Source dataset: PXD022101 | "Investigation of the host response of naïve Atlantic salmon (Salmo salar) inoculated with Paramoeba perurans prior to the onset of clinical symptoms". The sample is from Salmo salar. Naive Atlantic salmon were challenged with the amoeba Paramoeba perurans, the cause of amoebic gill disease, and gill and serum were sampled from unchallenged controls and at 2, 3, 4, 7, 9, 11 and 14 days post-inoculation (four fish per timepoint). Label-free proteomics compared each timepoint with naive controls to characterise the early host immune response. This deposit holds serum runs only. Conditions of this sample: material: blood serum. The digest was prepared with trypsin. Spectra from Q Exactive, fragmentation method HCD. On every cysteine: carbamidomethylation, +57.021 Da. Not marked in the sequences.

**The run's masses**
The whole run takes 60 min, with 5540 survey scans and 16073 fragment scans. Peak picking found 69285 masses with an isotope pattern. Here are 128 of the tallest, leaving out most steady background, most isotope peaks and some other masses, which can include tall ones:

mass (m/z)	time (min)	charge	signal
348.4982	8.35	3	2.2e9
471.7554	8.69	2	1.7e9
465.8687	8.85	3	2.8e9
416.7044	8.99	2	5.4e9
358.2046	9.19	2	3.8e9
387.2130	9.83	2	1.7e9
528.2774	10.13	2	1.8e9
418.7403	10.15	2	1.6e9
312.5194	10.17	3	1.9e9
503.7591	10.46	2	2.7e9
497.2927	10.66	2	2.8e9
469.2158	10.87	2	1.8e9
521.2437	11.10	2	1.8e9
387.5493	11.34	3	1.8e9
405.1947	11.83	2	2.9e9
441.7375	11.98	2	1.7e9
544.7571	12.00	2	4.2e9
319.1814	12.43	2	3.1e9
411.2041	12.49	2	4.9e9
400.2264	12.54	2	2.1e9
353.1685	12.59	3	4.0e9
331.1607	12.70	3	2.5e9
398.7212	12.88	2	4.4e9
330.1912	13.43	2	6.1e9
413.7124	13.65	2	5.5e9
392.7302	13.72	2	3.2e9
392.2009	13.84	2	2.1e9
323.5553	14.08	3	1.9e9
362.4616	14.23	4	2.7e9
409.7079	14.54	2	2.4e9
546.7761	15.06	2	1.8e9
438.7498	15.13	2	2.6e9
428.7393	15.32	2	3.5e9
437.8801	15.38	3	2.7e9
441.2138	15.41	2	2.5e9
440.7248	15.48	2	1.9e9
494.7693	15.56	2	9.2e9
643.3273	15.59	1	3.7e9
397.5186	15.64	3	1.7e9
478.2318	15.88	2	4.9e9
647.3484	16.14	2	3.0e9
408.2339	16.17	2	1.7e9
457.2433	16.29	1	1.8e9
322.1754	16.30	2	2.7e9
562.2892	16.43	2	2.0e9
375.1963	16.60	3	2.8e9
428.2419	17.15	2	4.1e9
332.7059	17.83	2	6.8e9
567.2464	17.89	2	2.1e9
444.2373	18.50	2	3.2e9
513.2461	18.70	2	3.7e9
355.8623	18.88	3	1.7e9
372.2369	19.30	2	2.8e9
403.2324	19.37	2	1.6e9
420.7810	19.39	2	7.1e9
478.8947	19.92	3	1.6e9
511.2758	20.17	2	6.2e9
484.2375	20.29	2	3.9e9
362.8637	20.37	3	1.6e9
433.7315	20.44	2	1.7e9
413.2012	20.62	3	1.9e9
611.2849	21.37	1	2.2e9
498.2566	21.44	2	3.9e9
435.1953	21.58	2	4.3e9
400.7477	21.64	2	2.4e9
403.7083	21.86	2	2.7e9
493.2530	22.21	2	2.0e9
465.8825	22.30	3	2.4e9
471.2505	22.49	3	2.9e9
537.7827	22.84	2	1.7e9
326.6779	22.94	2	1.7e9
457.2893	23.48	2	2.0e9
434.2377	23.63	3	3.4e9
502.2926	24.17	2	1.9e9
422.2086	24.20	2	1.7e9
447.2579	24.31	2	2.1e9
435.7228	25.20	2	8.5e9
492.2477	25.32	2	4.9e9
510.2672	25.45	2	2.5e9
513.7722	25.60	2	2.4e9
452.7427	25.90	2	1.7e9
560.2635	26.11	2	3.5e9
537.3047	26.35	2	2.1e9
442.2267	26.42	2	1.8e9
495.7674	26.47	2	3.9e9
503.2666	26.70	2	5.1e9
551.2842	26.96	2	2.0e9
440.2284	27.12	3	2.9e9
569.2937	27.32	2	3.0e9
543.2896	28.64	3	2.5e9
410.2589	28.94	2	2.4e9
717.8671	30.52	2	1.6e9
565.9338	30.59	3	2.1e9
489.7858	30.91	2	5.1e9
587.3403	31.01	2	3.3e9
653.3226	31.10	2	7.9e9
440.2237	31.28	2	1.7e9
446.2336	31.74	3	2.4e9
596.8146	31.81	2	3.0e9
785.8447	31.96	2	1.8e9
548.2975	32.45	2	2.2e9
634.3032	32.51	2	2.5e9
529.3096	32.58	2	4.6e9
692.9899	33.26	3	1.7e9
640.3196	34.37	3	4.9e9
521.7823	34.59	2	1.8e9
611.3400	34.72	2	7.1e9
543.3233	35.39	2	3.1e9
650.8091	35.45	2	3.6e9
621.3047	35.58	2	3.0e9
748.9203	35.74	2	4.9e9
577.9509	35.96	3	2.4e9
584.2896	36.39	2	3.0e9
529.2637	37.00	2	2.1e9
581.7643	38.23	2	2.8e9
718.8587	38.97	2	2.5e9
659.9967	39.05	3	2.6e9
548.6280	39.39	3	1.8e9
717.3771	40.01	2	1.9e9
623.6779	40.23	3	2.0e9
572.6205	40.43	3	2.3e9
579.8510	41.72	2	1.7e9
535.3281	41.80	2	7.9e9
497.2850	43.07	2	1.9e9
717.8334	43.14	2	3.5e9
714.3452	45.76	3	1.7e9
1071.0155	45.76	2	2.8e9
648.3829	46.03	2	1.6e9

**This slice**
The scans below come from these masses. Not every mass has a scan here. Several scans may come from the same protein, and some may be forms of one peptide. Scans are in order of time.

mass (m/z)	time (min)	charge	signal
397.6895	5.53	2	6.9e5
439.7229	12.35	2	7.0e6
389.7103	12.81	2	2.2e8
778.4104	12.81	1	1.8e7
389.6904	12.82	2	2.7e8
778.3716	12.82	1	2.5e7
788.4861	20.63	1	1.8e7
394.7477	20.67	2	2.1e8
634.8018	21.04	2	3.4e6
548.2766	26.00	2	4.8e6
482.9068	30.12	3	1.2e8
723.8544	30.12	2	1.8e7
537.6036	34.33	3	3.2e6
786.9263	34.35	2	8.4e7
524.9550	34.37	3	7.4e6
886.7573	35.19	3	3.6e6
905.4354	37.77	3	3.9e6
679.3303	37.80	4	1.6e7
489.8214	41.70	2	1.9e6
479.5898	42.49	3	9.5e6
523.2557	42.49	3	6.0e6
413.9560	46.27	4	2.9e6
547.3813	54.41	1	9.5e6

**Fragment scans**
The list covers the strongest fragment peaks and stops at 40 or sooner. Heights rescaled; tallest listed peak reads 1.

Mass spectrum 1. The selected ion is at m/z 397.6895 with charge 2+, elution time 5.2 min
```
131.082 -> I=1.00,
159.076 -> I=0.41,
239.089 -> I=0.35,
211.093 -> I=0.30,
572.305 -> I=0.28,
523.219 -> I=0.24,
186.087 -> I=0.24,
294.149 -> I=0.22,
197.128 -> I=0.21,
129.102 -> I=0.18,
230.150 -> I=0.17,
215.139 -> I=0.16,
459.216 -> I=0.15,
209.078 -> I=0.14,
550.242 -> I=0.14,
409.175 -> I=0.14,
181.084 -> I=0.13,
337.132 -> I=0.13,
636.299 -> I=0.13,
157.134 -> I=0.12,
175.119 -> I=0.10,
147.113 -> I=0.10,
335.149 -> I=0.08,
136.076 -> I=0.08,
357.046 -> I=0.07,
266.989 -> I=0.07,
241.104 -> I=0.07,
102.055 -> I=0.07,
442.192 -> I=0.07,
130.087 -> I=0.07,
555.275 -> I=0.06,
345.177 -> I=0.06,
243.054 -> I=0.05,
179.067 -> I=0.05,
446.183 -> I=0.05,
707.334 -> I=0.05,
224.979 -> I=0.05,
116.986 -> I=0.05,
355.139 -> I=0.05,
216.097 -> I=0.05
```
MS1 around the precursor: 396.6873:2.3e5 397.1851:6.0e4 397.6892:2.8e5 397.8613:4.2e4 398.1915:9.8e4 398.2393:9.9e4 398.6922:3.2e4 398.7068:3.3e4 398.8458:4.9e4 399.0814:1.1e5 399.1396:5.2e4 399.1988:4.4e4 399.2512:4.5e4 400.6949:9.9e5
Matches: {"SALNDM(ox)K": 0.99}
From: Apolipoprotein B-100 isoform X1 (apobb.1, A0A1S3M8X5)
Annotation: y1-H2O 129.102 | y1-NH3 130.087 | a2 131.082 | y1 147.113 | b2 159.076 | y2-CH4SO 230.150 | y2 294.149 | y3-CH4SO 345.177 | y3 409.175 | y4 523.219 | y5-CH4SO 572.305 | y5 636.299 | y6 707.334

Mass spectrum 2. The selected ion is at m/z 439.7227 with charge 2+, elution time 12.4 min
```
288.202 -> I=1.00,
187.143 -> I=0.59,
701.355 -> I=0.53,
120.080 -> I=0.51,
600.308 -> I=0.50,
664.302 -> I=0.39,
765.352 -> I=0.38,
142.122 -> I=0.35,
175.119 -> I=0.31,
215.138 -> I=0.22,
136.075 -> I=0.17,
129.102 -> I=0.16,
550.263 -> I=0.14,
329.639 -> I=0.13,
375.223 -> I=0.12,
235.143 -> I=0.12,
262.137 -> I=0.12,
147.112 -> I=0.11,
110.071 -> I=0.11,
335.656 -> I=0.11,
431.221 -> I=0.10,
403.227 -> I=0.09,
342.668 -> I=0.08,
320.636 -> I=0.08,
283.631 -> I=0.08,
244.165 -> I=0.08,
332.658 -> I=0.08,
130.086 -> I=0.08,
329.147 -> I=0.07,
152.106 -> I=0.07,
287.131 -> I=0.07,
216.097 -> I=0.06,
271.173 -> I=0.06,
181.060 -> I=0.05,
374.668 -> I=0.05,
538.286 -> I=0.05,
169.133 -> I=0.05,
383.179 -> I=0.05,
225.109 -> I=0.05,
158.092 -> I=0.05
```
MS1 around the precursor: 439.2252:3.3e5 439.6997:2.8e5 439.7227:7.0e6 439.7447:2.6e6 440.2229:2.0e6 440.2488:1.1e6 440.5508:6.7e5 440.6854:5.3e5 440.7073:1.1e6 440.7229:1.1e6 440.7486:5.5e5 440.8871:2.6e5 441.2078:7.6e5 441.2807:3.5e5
Matches: {"ITNM(ox)DLR": 0.99}
From: Apolipoprotein B-100 isoform X1 (apobb.1, A0A1S3M8X5)
Annotation: y1-NH3 158.092 | y1 175.119 | a2 187.143 | b2 215.138 | int TN 216.097 | y2-NH3 271.173 | y2 288.202 | y5++ 332.658 | y6-NH3++ 374.668 | y6++ 383.179 | y3 403.227 | y4 550.263 | y5-CH4SO 600.308 | y5 664.302 | y6-CH4SO 701.355 | y6 765.352

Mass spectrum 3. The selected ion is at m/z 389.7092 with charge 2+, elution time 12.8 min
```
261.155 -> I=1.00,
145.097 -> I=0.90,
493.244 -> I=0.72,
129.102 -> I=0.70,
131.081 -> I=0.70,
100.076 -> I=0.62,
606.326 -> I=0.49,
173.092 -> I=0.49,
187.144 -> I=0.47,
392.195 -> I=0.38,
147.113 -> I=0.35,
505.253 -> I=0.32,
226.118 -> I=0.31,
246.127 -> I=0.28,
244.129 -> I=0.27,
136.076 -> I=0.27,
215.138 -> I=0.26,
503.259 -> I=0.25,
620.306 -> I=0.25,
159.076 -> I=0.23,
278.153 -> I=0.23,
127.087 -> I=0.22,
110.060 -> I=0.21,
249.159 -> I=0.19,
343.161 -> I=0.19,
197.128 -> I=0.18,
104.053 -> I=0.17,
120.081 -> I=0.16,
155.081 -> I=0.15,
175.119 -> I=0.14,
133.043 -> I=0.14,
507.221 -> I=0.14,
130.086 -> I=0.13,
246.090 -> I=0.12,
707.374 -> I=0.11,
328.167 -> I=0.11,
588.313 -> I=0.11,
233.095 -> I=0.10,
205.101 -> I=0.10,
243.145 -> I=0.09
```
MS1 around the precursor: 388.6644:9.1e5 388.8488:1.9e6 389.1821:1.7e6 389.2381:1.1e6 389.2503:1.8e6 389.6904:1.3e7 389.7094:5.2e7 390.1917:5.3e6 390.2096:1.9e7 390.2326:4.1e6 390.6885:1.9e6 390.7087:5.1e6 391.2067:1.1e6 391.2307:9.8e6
Matches: {"ATLTMNK": 0.99}
From: Apolipoprotein B-100 isoform X1 (apobb.1, A0A1S3M8X5)
Annotation: M immonium 104.053 | y1-H2O 129.102 | y1-NH3 130.086 | a2 145.097 | y1 147.113 | b2-H2O 155.081 | b2 173.092 | int TL-CO 187.144 | int TL-H2O 197.128 | int TM-CO 205.101 | int TL 215.138 | int TM 233.095 | y2-H2O 243.145 | y2-NH3 244.129 | int MN 246.090 | y2 261.155 | y3 392.195 | y4 493.244 | y5-H2O 588.313 | y5 606.326 | y6 707.374

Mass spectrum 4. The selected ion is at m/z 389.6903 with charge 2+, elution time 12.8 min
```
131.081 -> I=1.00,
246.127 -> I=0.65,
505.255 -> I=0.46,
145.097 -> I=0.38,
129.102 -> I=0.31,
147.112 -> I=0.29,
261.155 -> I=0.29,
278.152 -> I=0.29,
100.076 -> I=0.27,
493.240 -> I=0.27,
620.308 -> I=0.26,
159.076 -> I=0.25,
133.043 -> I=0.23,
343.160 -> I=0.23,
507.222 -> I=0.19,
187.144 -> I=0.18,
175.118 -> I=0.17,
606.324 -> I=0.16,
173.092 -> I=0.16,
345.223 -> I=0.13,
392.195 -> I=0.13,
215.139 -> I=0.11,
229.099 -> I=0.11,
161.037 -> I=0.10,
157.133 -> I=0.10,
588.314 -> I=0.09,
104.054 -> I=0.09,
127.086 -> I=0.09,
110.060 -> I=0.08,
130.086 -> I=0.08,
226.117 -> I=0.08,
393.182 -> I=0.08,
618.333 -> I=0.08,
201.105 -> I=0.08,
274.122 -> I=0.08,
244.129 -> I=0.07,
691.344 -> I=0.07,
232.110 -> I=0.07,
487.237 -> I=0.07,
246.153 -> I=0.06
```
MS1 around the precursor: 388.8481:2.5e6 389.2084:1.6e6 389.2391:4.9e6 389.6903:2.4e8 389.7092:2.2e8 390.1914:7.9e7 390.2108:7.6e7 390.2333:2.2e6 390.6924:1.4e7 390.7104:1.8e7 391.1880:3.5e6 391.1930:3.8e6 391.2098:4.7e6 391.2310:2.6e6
Relative to scan 1, the neutral mass is about 16.00 Da lighter. The peaks in common include scan 1's b2 and y1. Shifted by that mass: scan 1's y2 to 278.152, y3 to 393.182, y4 to 507.222, y5 to 620.308, y6 to 691.344.
Matches: {"SALNDMK": 0.99}
From: Apolipoprotein B-100 isoform X1 (apobb.1, A0A1S3M8X5)
Annotation: M immonium 104.054 | y1-H2O 129.102 | y1-NH3 130.086 | a2 131.081 | y1 147.112 | b2 159.076 | y2 278.152 | int LND 343.160 | y3 393.182 | y4 507.222 | y5 620.308 | y6 691.344

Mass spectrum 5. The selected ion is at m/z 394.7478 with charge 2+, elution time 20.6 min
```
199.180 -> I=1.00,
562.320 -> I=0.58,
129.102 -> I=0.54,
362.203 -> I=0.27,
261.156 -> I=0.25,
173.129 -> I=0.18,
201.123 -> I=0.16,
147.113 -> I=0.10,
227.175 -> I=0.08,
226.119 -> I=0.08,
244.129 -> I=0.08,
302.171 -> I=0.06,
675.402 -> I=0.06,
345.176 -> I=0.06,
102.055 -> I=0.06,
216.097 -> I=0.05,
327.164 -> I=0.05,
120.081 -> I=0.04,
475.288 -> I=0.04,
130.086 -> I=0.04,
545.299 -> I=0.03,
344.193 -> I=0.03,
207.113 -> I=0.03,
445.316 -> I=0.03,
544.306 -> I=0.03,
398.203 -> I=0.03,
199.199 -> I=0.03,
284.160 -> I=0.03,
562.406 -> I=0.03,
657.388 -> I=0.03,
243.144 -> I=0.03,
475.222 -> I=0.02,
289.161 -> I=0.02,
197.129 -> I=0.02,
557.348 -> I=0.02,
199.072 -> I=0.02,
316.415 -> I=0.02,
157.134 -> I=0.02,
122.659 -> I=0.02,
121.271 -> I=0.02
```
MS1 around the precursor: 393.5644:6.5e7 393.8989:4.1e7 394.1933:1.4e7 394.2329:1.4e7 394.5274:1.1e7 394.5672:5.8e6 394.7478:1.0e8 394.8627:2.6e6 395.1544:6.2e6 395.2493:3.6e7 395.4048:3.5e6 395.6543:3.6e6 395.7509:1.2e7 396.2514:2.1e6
Matches: {"LISITNK": 0.99}
From: Apolipoprotein B-100 isoform X1 (apobb.1, A0A1S3M8X5)
Annotation: y1-H2O 129.102 | y1-NH3 130.086 | y1 147.113 | int IS-CO 173.129 | a2 199.180 | int IS 201.123 | int TN 216.097 | b2 227.175 | y2-H2O 243.144 | y2-NH3 244.129 | y2 261.156 | int SIT-H2O 284.160 | int SIT 302.171 | y3-H2O 344.193 | y3-NH3 345.176 | y3 362.203 | y4 475.288 | y5-H2O 544.306 | y5-NH3 545.299 | y5 562.320 | y6-H2O 657.388 | y6 675.402

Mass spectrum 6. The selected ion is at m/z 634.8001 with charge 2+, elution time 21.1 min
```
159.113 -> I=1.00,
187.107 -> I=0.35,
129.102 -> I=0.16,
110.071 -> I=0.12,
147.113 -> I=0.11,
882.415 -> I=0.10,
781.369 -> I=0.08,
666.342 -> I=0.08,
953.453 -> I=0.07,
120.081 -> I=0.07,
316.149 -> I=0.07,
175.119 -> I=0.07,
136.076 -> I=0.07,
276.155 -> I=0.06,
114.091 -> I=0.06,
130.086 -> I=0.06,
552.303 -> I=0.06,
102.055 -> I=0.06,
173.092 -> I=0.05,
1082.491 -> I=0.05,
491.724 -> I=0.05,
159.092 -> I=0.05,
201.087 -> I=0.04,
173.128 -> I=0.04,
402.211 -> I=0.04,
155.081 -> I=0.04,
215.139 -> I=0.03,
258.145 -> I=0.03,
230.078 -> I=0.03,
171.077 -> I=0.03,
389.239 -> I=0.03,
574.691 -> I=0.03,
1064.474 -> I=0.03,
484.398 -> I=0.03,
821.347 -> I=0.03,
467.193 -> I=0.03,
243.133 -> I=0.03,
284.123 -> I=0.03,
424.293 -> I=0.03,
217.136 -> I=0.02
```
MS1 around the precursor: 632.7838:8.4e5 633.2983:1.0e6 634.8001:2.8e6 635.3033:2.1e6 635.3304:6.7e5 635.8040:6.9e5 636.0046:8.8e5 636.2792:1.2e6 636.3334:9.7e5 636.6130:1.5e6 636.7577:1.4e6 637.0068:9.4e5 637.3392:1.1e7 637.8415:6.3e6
Matches: {"SVEATN(deam)NYLEK": 0.95}
From: Apolipoprotein B-100 isoform X1 (apobb.1, A0A1S3M8X5)
Annotation: E immonium 102.055 | y1-H2O 129.102 | y1-NH3 130.086 | Y immonium 136.076 | y1 147.113 | int AT-H2O 155.081 | a2 159.113 | int AT 173.092 | b2 187.107 | int EA 201.087 | int LE-CO 215.139 | int N(deam)N 230.078 | int LE 243.133 | y2-H2O 258.145 | y2 276.155 | b3 316.149 | y3 389.239 | y4 552.303 | y5 666.342 | y6 781.369 | y7 882.415 | y8 953.453 | y9-H2O 1064.474 | y9 1082.491

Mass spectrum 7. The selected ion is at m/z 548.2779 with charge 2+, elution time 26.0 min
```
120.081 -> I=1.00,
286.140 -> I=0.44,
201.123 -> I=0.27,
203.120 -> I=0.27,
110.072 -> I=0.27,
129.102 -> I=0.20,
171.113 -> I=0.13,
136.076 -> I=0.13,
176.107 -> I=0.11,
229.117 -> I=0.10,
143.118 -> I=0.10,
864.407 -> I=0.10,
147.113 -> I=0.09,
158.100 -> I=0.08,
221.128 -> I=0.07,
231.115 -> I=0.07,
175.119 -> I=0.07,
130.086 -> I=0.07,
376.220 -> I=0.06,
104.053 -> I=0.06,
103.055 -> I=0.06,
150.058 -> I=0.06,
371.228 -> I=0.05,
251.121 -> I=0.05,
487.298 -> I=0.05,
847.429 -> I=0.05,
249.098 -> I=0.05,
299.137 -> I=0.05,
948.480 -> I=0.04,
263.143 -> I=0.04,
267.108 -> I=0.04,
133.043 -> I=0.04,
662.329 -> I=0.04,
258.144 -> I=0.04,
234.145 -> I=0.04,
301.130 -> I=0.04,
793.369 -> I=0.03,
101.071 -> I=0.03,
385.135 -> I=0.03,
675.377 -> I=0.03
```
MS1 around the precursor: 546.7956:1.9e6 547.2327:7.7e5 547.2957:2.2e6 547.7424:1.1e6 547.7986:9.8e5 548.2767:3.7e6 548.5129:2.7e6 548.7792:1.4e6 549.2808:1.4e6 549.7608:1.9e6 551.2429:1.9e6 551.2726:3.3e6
Matches: {"FTN(-nh3)GAFVTQK": 0.35}
From: Apolipoprotein B-100 isoform X1 (apobb.1, A0A1S3M8X5), if the peptide is right
Annotation: Q immonium 101.071 | F immonium 120.081 | y1-H2O 129.102 | y1-NH3 130.086 | y1 147.113 | a2 221.128 | b2-H2O 231.115 | y2-NH3 258.144 | y3 376.220 | y6-H2O 675.377 | y8 847.429 | y9 948.480

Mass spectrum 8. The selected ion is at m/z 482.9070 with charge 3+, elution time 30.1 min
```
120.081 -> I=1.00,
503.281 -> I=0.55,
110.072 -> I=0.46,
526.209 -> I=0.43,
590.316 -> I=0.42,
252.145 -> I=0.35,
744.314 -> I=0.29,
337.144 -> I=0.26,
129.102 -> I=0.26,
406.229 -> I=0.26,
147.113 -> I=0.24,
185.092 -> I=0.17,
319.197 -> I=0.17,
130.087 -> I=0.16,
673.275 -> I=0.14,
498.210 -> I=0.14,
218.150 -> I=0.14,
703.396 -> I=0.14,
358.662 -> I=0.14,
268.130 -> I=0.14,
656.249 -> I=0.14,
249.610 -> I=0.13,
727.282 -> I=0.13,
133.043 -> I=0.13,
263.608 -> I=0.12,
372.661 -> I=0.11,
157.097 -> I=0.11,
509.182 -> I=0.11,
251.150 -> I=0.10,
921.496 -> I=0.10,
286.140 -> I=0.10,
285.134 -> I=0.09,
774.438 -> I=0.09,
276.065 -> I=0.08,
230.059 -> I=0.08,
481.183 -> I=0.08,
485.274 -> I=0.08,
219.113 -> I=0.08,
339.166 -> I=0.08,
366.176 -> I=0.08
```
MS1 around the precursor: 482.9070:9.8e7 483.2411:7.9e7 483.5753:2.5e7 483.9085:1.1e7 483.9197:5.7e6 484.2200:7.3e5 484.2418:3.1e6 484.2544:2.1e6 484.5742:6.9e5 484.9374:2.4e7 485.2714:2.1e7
Matches: {"CDLHFAISPSTAK": 0.99}
From: Apolipoprotein B-100 isoform X1 (apobb.1, A0A1S3M8X5)
Annotation: H immonium 110.072 | F immonium 120.081 | y1-H2O 129.102 | y1-NH3 130.087 | a1 133.043 | y1 147.113 | int SP-CO 157.097 | int SP 185.092 | y2 218.150 | int FA 219.113 | int LH 251.150 | y5++ 252.145 | b4++ 263.608 | int PST-H2O 268.130 | b2 276.065 | int HF 285.134 | int PST 286.140 | y3 319.197 | b5++ 337.144 | int DLH 366.176 | b6++ 372.661 | y4 406.229 | y5-H2O 485.274 | a4 498.210 | y5 503.281 | b4 526.209 | y6 590.316 | b5 673.275 | y7 703.396 | b6 744.314 | y8 774.438 | y9 921.496

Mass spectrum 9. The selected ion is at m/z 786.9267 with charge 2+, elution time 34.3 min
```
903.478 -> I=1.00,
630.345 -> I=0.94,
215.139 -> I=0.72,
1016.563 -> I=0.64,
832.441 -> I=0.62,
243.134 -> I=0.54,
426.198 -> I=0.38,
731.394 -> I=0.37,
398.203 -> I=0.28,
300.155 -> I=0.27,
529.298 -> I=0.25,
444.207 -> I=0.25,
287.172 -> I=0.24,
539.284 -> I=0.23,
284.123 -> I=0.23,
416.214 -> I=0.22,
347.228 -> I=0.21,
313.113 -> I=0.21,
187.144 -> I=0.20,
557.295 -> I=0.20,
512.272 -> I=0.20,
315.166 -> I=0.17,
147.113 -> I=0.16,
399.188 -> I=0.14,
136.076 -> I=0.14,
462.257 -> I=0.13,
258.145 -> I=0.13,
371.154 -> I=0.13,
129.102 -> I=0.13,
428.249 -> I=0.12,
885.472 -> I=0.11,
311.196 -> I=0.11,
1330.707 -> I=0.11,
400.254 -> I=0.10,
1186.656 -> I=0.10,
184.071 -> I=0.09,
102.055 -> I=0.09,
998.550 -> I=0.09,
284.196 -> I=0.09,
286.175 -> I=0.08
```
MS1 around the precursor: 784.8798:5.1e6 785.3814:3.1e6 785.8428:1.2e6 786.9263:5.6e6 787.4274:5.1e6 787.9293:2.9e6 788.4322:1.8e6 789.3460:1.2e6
Matches: {"IEGSGLLATTPADSIK": 0.99}
From: Apolipoprotein B-100 isoform X1 (apobb.1, A0A1S3M8X5)
Annotation: E immonium 102.055 | y1-H2O 129.102 | y1 147.113 | a2 215.139 | b2 243.134 | int SGL 258.145 | int PAD 284.123 | int GLL 284.196 | int LAT 286.175 | b3 300.155 | int GSGL 315.166 | y3 347.228 | int PADS 371.154 | a5 416.214 | b5-H2O 426.198 | b5 444.207 | y4 462.257 | a6 529.298 | b6-H2O 539.284 | b6 557.295 | y6 630.345 | y7 731.394 | y8 832.441 | y9-H2O 885.472 | y9 903.478 | y10-H2O 998.550 | y10 1016.563

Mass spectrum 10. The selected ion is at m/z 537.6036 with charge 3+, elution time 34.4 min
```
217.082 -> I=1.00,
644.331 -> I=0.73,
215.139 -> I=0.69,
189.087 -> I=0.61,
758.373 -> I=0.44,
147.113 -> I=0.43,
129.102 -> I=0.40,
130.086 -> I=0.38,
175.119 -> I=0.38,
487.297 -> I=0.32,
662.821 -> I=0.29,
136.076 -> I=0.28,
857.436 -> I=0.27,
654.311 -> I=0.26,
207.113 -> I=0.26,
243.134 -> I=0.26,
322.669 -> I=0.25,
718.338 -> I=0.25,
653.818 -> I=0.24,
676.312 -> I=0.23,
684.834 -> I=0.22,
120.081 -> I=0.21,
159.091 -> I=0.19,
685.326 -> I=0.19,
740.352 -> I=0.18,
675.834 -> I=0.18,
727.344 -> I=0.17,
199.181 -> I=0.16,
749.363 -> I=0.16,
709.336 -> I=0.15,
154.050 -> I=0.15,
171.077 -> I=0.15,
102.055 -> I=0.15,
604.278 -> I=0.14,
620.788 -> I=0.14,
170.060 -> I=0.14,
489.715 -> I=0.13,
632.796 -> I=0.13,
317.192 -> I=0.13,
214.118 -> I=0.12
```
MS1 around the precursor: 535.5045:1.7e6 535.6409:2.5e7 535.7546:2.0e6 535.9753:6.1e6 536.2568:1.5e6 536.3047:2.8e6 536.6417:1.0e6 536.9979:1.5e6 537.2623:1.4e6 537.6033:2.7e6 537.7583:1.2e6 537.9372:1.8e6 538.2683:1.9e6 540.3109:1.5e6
Matches: {"IEGSGLLATTPADSIK + a calcium ion in place of two protons (+37.947 Da) (site open)": 0.30}
From: Apolipoprotein B-100 isoform X1 (apobb.1, A0A1S3M8X5), if the peptide is right
Annotation: E immonium 102.055 | y1-H2O 129.102 | y1-NH3 130.086 | y1 147.113 | a2 215.139 | b2 243.134 | y14-H2O++ 675.834 | y14-NH3++ 676.312 | y14++ 684.834 | y15-H2O++ 740.352 | y15++ 749.363

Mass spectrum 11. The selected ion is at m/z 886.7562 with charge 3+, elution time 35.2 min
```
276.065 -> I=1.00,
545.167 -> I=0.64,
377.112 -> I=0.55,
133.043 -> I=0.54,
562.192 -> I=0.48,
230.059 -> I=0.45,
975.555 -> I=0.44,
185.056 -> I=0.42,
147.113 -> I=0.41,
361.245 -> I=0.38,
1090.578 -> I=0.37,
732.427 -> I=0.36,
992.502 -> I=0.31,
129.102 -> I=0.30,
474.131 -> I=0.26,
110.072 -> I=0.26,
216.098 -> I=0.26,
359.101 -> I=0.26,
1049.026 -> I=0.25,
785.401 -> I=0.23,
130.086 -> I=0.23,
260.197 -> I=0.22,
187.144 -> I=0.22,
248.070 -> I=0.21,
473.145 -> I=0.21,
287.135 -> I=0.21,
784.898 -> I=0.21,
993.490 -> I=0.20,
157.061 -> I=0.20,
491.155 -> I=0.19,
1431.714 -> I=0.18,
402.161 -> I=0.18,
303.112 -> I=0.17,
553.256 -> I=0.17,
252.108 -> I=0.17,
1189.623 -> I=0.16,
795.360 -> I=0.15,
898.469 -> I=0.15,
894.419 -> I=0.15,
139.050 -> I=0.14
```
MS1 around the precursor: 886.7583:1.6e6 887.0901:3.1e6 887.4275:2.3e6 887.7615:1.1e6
Matches: {"CDTNALGMNIHNQVDGSVGSGAVTIK": 0.99}
From: Apolipoprotein B-100 isoform X1 (apobb.1, A0A1S3M8X5)
Annotation: H immonium 110.072 | y1-H2O 129.102 | y1-NH3 130.086 | a1 133.043 | y1 147.113 | int TN 216.098 | a2 248.070 | int HN 252.108 | y2 260.197 | b2 276.065 | int TNA 287.135 | int GMN 303.112 | b3-H2O 359.101 | y3 361.245 | b3 377.112 | int DTNA 402.161 | b4-H2O 473.145 | b4-NH3 474.131 | b4 491.155 | b5-NH3 545.167 | b5 562.192 | y8 732.427 | y16++ 784.898 | y16++ 13C 785.401 | y18++ 898.469 | y11 975.555 | y20++ 992.502 | y21++ 1049.026 | y12 1090.578 | y13 1189.623

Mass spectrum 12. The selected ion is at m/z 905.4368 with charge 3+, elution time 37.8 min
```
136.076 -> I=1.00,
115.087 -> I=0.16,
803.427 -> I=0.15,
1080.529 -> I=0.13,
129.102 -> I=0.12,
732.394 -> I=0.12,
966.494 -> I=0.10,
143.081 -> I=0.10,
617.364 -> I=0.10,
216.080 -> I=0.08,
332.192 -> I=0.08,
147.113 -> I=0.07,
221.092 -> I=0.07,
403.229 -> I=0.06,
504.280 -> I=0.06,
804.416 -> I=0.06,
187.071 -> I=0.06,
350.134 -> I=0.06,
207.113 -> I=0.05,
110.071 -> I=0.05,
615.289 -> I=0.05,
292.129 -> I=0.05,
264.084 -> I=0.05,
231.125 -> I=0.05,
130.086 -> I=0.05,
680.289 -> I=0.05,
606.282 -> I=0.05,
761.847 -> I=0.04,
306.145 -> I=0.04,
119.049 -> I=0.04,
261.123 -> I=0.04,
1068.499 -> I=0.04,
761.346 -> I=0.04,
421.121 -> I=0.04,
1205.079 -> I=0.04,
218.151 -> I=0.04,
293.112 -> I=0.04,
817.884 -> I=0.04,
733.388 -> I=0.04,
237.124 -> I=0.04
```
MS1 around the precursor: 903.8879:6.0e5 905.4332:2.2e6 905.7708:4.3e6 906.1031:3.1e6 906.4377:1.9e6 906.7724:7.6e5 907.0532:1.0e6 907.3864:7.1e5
Matches: {"AAYGEEELKHTYEINYADLTANAK": 0.99}
From: Apolipoprotein B-100 isoform X1 (apobb.1, A0A1S3M8X5)
Annotation: H immonium 110.071 | a2 115.087 | y1-H2O 129.102 | y1-NH3 130.086 | Y immonium 136.076 | b2 143.081 | y1 147.113 | int GE 187.071 | y2 218.151 | int YG 221.092 | int AYG 292.129 | int YE 293.112 | b3 306.145 | y3 332.192 | int YGE 350.134 | y4 403.229 | y5 504.280 | b11-H2O++ 606.282 | b11++ 615.289 | y6 617.364 | y7 732.394 | b13++ 761.346 | b13++ 13C 761.847 | y8 803.427 | b14++ 817.884 | y9 966.494 | y10 1080.529 | y21++ 1205.079

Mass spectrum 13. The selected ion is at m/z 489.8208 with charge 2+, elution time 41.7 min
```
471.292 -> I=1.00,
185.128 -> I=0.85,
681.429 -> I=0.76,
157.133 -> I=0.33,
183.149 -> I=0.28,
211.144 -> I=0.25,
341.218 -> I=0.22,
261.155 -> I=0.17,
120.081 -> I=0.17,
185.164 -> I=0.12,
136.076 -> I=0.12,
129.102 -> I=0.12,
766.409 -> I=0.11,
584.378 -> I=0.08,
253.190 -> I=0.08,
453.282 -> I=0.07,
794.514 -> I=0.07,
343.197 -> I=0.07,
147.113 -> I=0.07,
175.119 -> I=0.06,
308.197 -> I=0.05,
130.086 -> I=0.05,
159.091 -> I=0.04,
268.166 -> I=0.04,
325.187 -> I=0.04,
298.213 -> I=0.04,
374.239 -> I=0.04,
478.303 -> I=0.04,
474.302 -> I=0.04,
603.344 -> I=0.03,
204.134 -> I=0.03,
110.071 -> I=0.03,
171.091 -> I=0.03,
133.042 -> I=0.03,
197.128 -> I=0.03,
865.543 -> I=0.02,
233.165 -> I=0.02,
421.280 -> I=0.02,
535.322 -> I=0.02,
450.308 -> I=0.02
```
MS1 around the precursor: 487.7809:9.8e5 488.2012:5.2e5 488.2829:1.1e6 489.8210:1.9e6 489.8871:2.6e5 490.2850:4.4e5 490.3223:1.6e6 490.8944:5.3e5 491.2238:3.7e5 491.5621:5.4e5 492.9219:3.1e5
Matches: {"IAIPLPLGGK": 0.99}
From: Apolipoprotein B-100 isoform X1 (apobb.1, A0A1S3M8X5)
Annotation: y1-H2O 129.102 | y1-NH3 130.086 | y1 147.113 | a2 157.133 | int IP-CO 183.149 | b2 185.128 | y2 204.134 | int IP 211.144 | y3 261.155 | int PLG 268.166 | b3 298.213 | int PLP 308.197 | int PLGG 325.187 | y7++ 341.218 | y4 374.239 | int IPLP 421.280 | y5 471.292 | int PLPLG 478.303 | int PLPLGG 535.322 | y6 584.378 | y7 681.429 | y8 794.514 | y9 865.543

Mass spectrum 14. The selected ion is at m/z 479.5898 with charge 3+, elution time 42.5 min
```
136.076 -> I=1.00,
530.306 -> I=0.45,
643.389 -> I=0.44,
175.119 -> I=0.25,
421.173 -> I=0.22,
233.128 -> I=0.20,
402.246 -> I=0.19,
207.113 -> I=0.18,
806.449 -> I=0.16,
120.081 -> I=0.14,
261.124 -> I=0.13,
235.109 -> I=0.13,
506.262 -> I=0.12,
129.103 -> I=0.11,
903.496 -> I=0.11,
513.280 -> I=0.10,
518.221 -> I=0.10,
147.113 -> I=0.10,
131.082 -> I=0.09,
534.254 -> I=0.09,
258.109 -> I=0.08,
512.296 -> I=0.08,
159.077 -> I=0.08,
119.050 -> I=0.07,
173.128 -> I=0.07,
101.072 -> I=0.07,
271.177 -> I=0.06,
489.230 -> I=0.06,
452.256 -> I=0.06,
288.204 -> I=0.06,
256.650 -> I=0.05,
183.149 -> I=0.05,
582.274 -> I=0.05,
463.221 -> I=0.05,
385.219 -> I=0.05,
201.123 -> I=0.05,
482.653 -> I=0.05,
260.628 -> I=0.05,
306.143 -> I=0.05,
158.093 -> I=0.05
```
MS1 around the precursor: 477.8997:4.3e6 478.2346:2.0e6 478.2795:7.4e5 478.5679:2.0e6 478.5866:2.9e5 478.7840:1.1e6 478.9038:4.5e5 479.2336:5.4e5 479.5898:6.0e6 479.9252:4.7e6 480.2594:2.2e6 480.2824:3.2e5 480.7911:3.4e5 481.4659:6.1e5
Matches: {"YAADIPYLQNLR": 0.99}
From: Apolipoprotein B-100 isoform X1 (apobb.1, A0A1S3M8X5)
Annotation: Q immonium 101.072 | Y immonium 136.076 | y1-NH3 158.093 | y1 175.119 | a2 207.113 | int PY-CO 233.128 | b2 235.109 | int AAD 258.109 | int PY 261.124 | y2-NH3 271.177 | y2 288.204 | b3 306.143 | y3-NH3 385.219 | y3 402.246 | b4 421.173 | y7++ 452.256 | a5 506.262 | y4-H2O 512.296 | y4-NH3 513.280 | y4 530.306 | b5 534.254 | y5 643.389 | y6 806.449 | y7 903.496

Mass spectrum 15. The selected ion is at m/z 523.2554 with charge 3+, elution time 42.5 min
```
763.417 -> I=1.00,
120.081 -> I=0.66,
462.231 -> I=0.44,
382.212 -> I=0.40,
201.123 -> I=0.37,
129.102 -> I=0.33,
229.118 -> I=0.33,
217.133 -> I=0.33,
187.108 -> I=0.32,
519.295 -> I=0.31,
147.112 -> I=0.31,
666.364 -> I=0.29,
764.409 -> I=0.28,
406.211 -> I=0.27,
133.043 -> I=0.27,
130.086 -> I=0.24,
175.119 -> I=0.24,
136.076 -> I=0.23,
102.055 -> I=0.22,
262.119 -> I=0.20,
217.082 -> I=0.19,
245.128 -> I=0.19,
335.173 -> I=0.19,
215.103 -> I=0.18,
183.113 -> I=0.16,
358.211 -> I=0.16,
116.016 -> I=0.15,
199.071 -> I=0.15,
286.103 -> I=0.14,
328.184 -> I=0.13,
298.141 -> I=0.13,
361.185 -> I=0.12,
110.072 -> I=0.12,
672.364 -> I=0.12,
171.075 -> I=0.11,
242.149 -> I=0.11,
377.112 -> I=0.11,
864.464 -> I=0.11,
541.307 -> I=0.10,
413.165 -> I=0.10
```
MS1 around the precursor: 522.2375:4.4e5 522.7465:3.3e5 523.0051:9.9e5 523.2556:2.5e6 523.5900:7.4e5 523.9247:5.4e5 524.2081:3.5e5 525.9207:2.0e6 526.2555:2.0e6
Matches: {"IDVSECTPFLAGMK": 0.99}
From: Apolipoprotein B-100 isoform X1 (apobb.1, A0A1S3M8X5)
Annotation: E immonium 102.055 | F immonium 120.081 | y1-H2O 129.102 | y1-NH3 130.086 | C(cam) immonium 133.043 | y1 147.112 | int VS 187.108 | int SE-H2O 199.071 | a2 201.123 | int DV 215.103 | int SE 217.082 | int PF-CO 217.133 | b2 229.118 | int LAG 242.149 | int PF 245.128 | b3 328.184 | y3 335.173 | int PFL 358.211 | int SEC 377.112 | y7++ 382.212 | y4 406.211 | y5 519.295 | y6 666.364 | y7 763.417 | y8 864.464

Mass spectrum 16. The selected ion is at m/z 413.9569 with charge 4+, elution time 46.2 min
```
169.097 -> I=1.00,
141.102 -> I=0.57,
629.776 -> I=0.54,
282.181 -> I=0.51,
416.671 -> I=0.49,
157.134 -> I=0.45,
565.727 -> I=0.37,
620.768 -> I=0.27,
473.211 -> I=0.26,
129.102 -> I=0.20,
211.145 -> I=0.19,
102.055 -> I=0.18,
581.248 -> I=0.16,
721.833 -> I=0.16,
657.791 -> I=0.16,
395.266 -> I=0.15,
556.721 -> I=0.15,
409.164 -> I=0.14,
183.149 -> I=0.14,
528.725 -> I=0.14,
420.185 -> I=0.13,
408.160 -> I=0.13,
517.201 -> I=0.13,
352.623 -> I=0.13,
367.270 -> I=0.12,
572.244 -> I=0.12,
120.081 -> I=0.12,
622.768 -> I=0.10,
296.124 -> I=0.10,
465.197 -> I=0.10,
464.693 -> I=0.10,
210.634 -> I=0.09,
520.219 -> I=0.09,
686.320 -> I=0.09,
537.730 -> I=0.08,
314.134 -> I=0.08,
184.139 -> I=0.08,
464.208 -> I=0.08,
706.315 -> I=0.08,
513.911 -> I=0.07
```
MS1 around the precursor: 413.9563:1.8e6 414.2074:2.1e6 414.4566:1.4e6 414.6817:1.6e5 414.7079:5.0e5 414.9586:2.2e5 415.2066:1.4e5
Matches: no confident match

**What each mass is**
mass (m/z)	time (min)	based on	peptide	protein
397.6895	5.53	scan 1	SALNDM(ox)K	apobb.1
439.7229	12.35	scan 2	ITNM(ox)DLR	apobb.1
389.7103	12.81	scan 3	ATLTMNK	apobb.1
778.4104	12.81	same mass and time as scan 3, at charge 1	ATLTMNK	apobb.1
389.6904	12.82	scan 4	SALNDMK	apobb.1
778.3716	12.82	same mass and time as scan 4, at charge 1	SALNDMK	apobb.1
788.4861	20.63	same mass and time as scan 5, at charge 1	LISITNK	apobb.1
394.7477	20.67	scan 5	LISITNK	apobb.1
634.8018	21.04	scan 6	SVEATN(deam)NYLEK	apobb.1
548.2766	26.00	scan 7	FTN(-nh3)GAFVTQK (only a guess)	apobb.1, if the peptide is right
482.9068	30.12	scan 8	CDLHFAISPSTAK	apobb.1
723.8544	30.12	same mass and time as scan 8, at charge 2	CDLHFAISPSTAK	apobb.1
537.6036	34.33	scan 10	IEGSGLLATTPADSIK, carrying a calcium ion in place of two protons (+37.947 Da) at an undetermined site (only a guess)	apobb.1, if the peptide is right
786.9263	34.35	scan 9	IEGSGLLATTPADSIK	apobb.1
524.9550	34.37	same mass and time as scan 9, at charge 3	IEGSGLLATTPADSIK	apobb.1
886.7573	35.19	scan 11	CDTNALGMNIHNQVDGSVGSGAVTIK	apobb.1
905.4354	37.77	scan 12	AAYGEEELKHTYEINYADLTANAK	apobb.1
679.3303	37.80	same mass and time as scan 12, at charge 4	AAYGEEELKHTYEINYADLTANAK	apobb.1
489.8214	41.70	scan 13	IAIPLPLGGK	apobb.1
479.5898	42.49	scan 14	YAADIPYLQNLR	apobb.1
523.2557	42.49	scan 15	IDVSECTPFLAGMK	apobb.1
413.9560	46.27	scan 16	unassigned	-
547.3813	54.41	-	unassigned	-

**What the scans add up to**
- Scans 1, 2, 3, 4, 5, 6, 8, 9, 11, 12, 13, 14 and 15: 12 peptides of Apolipoprotein B-100 isoform X1 (apobb.1, A0A1S3M8X5). These scans cover residues 909-915, 935-948, 1198-1220, 1252-1261, 1360-1375, 1537-1562, 1606-1612, 1650-1656, 1735-1758, 2386-2392 and 2782-2794 of its 3630 residues. Scans 7 and 10 may belong here too.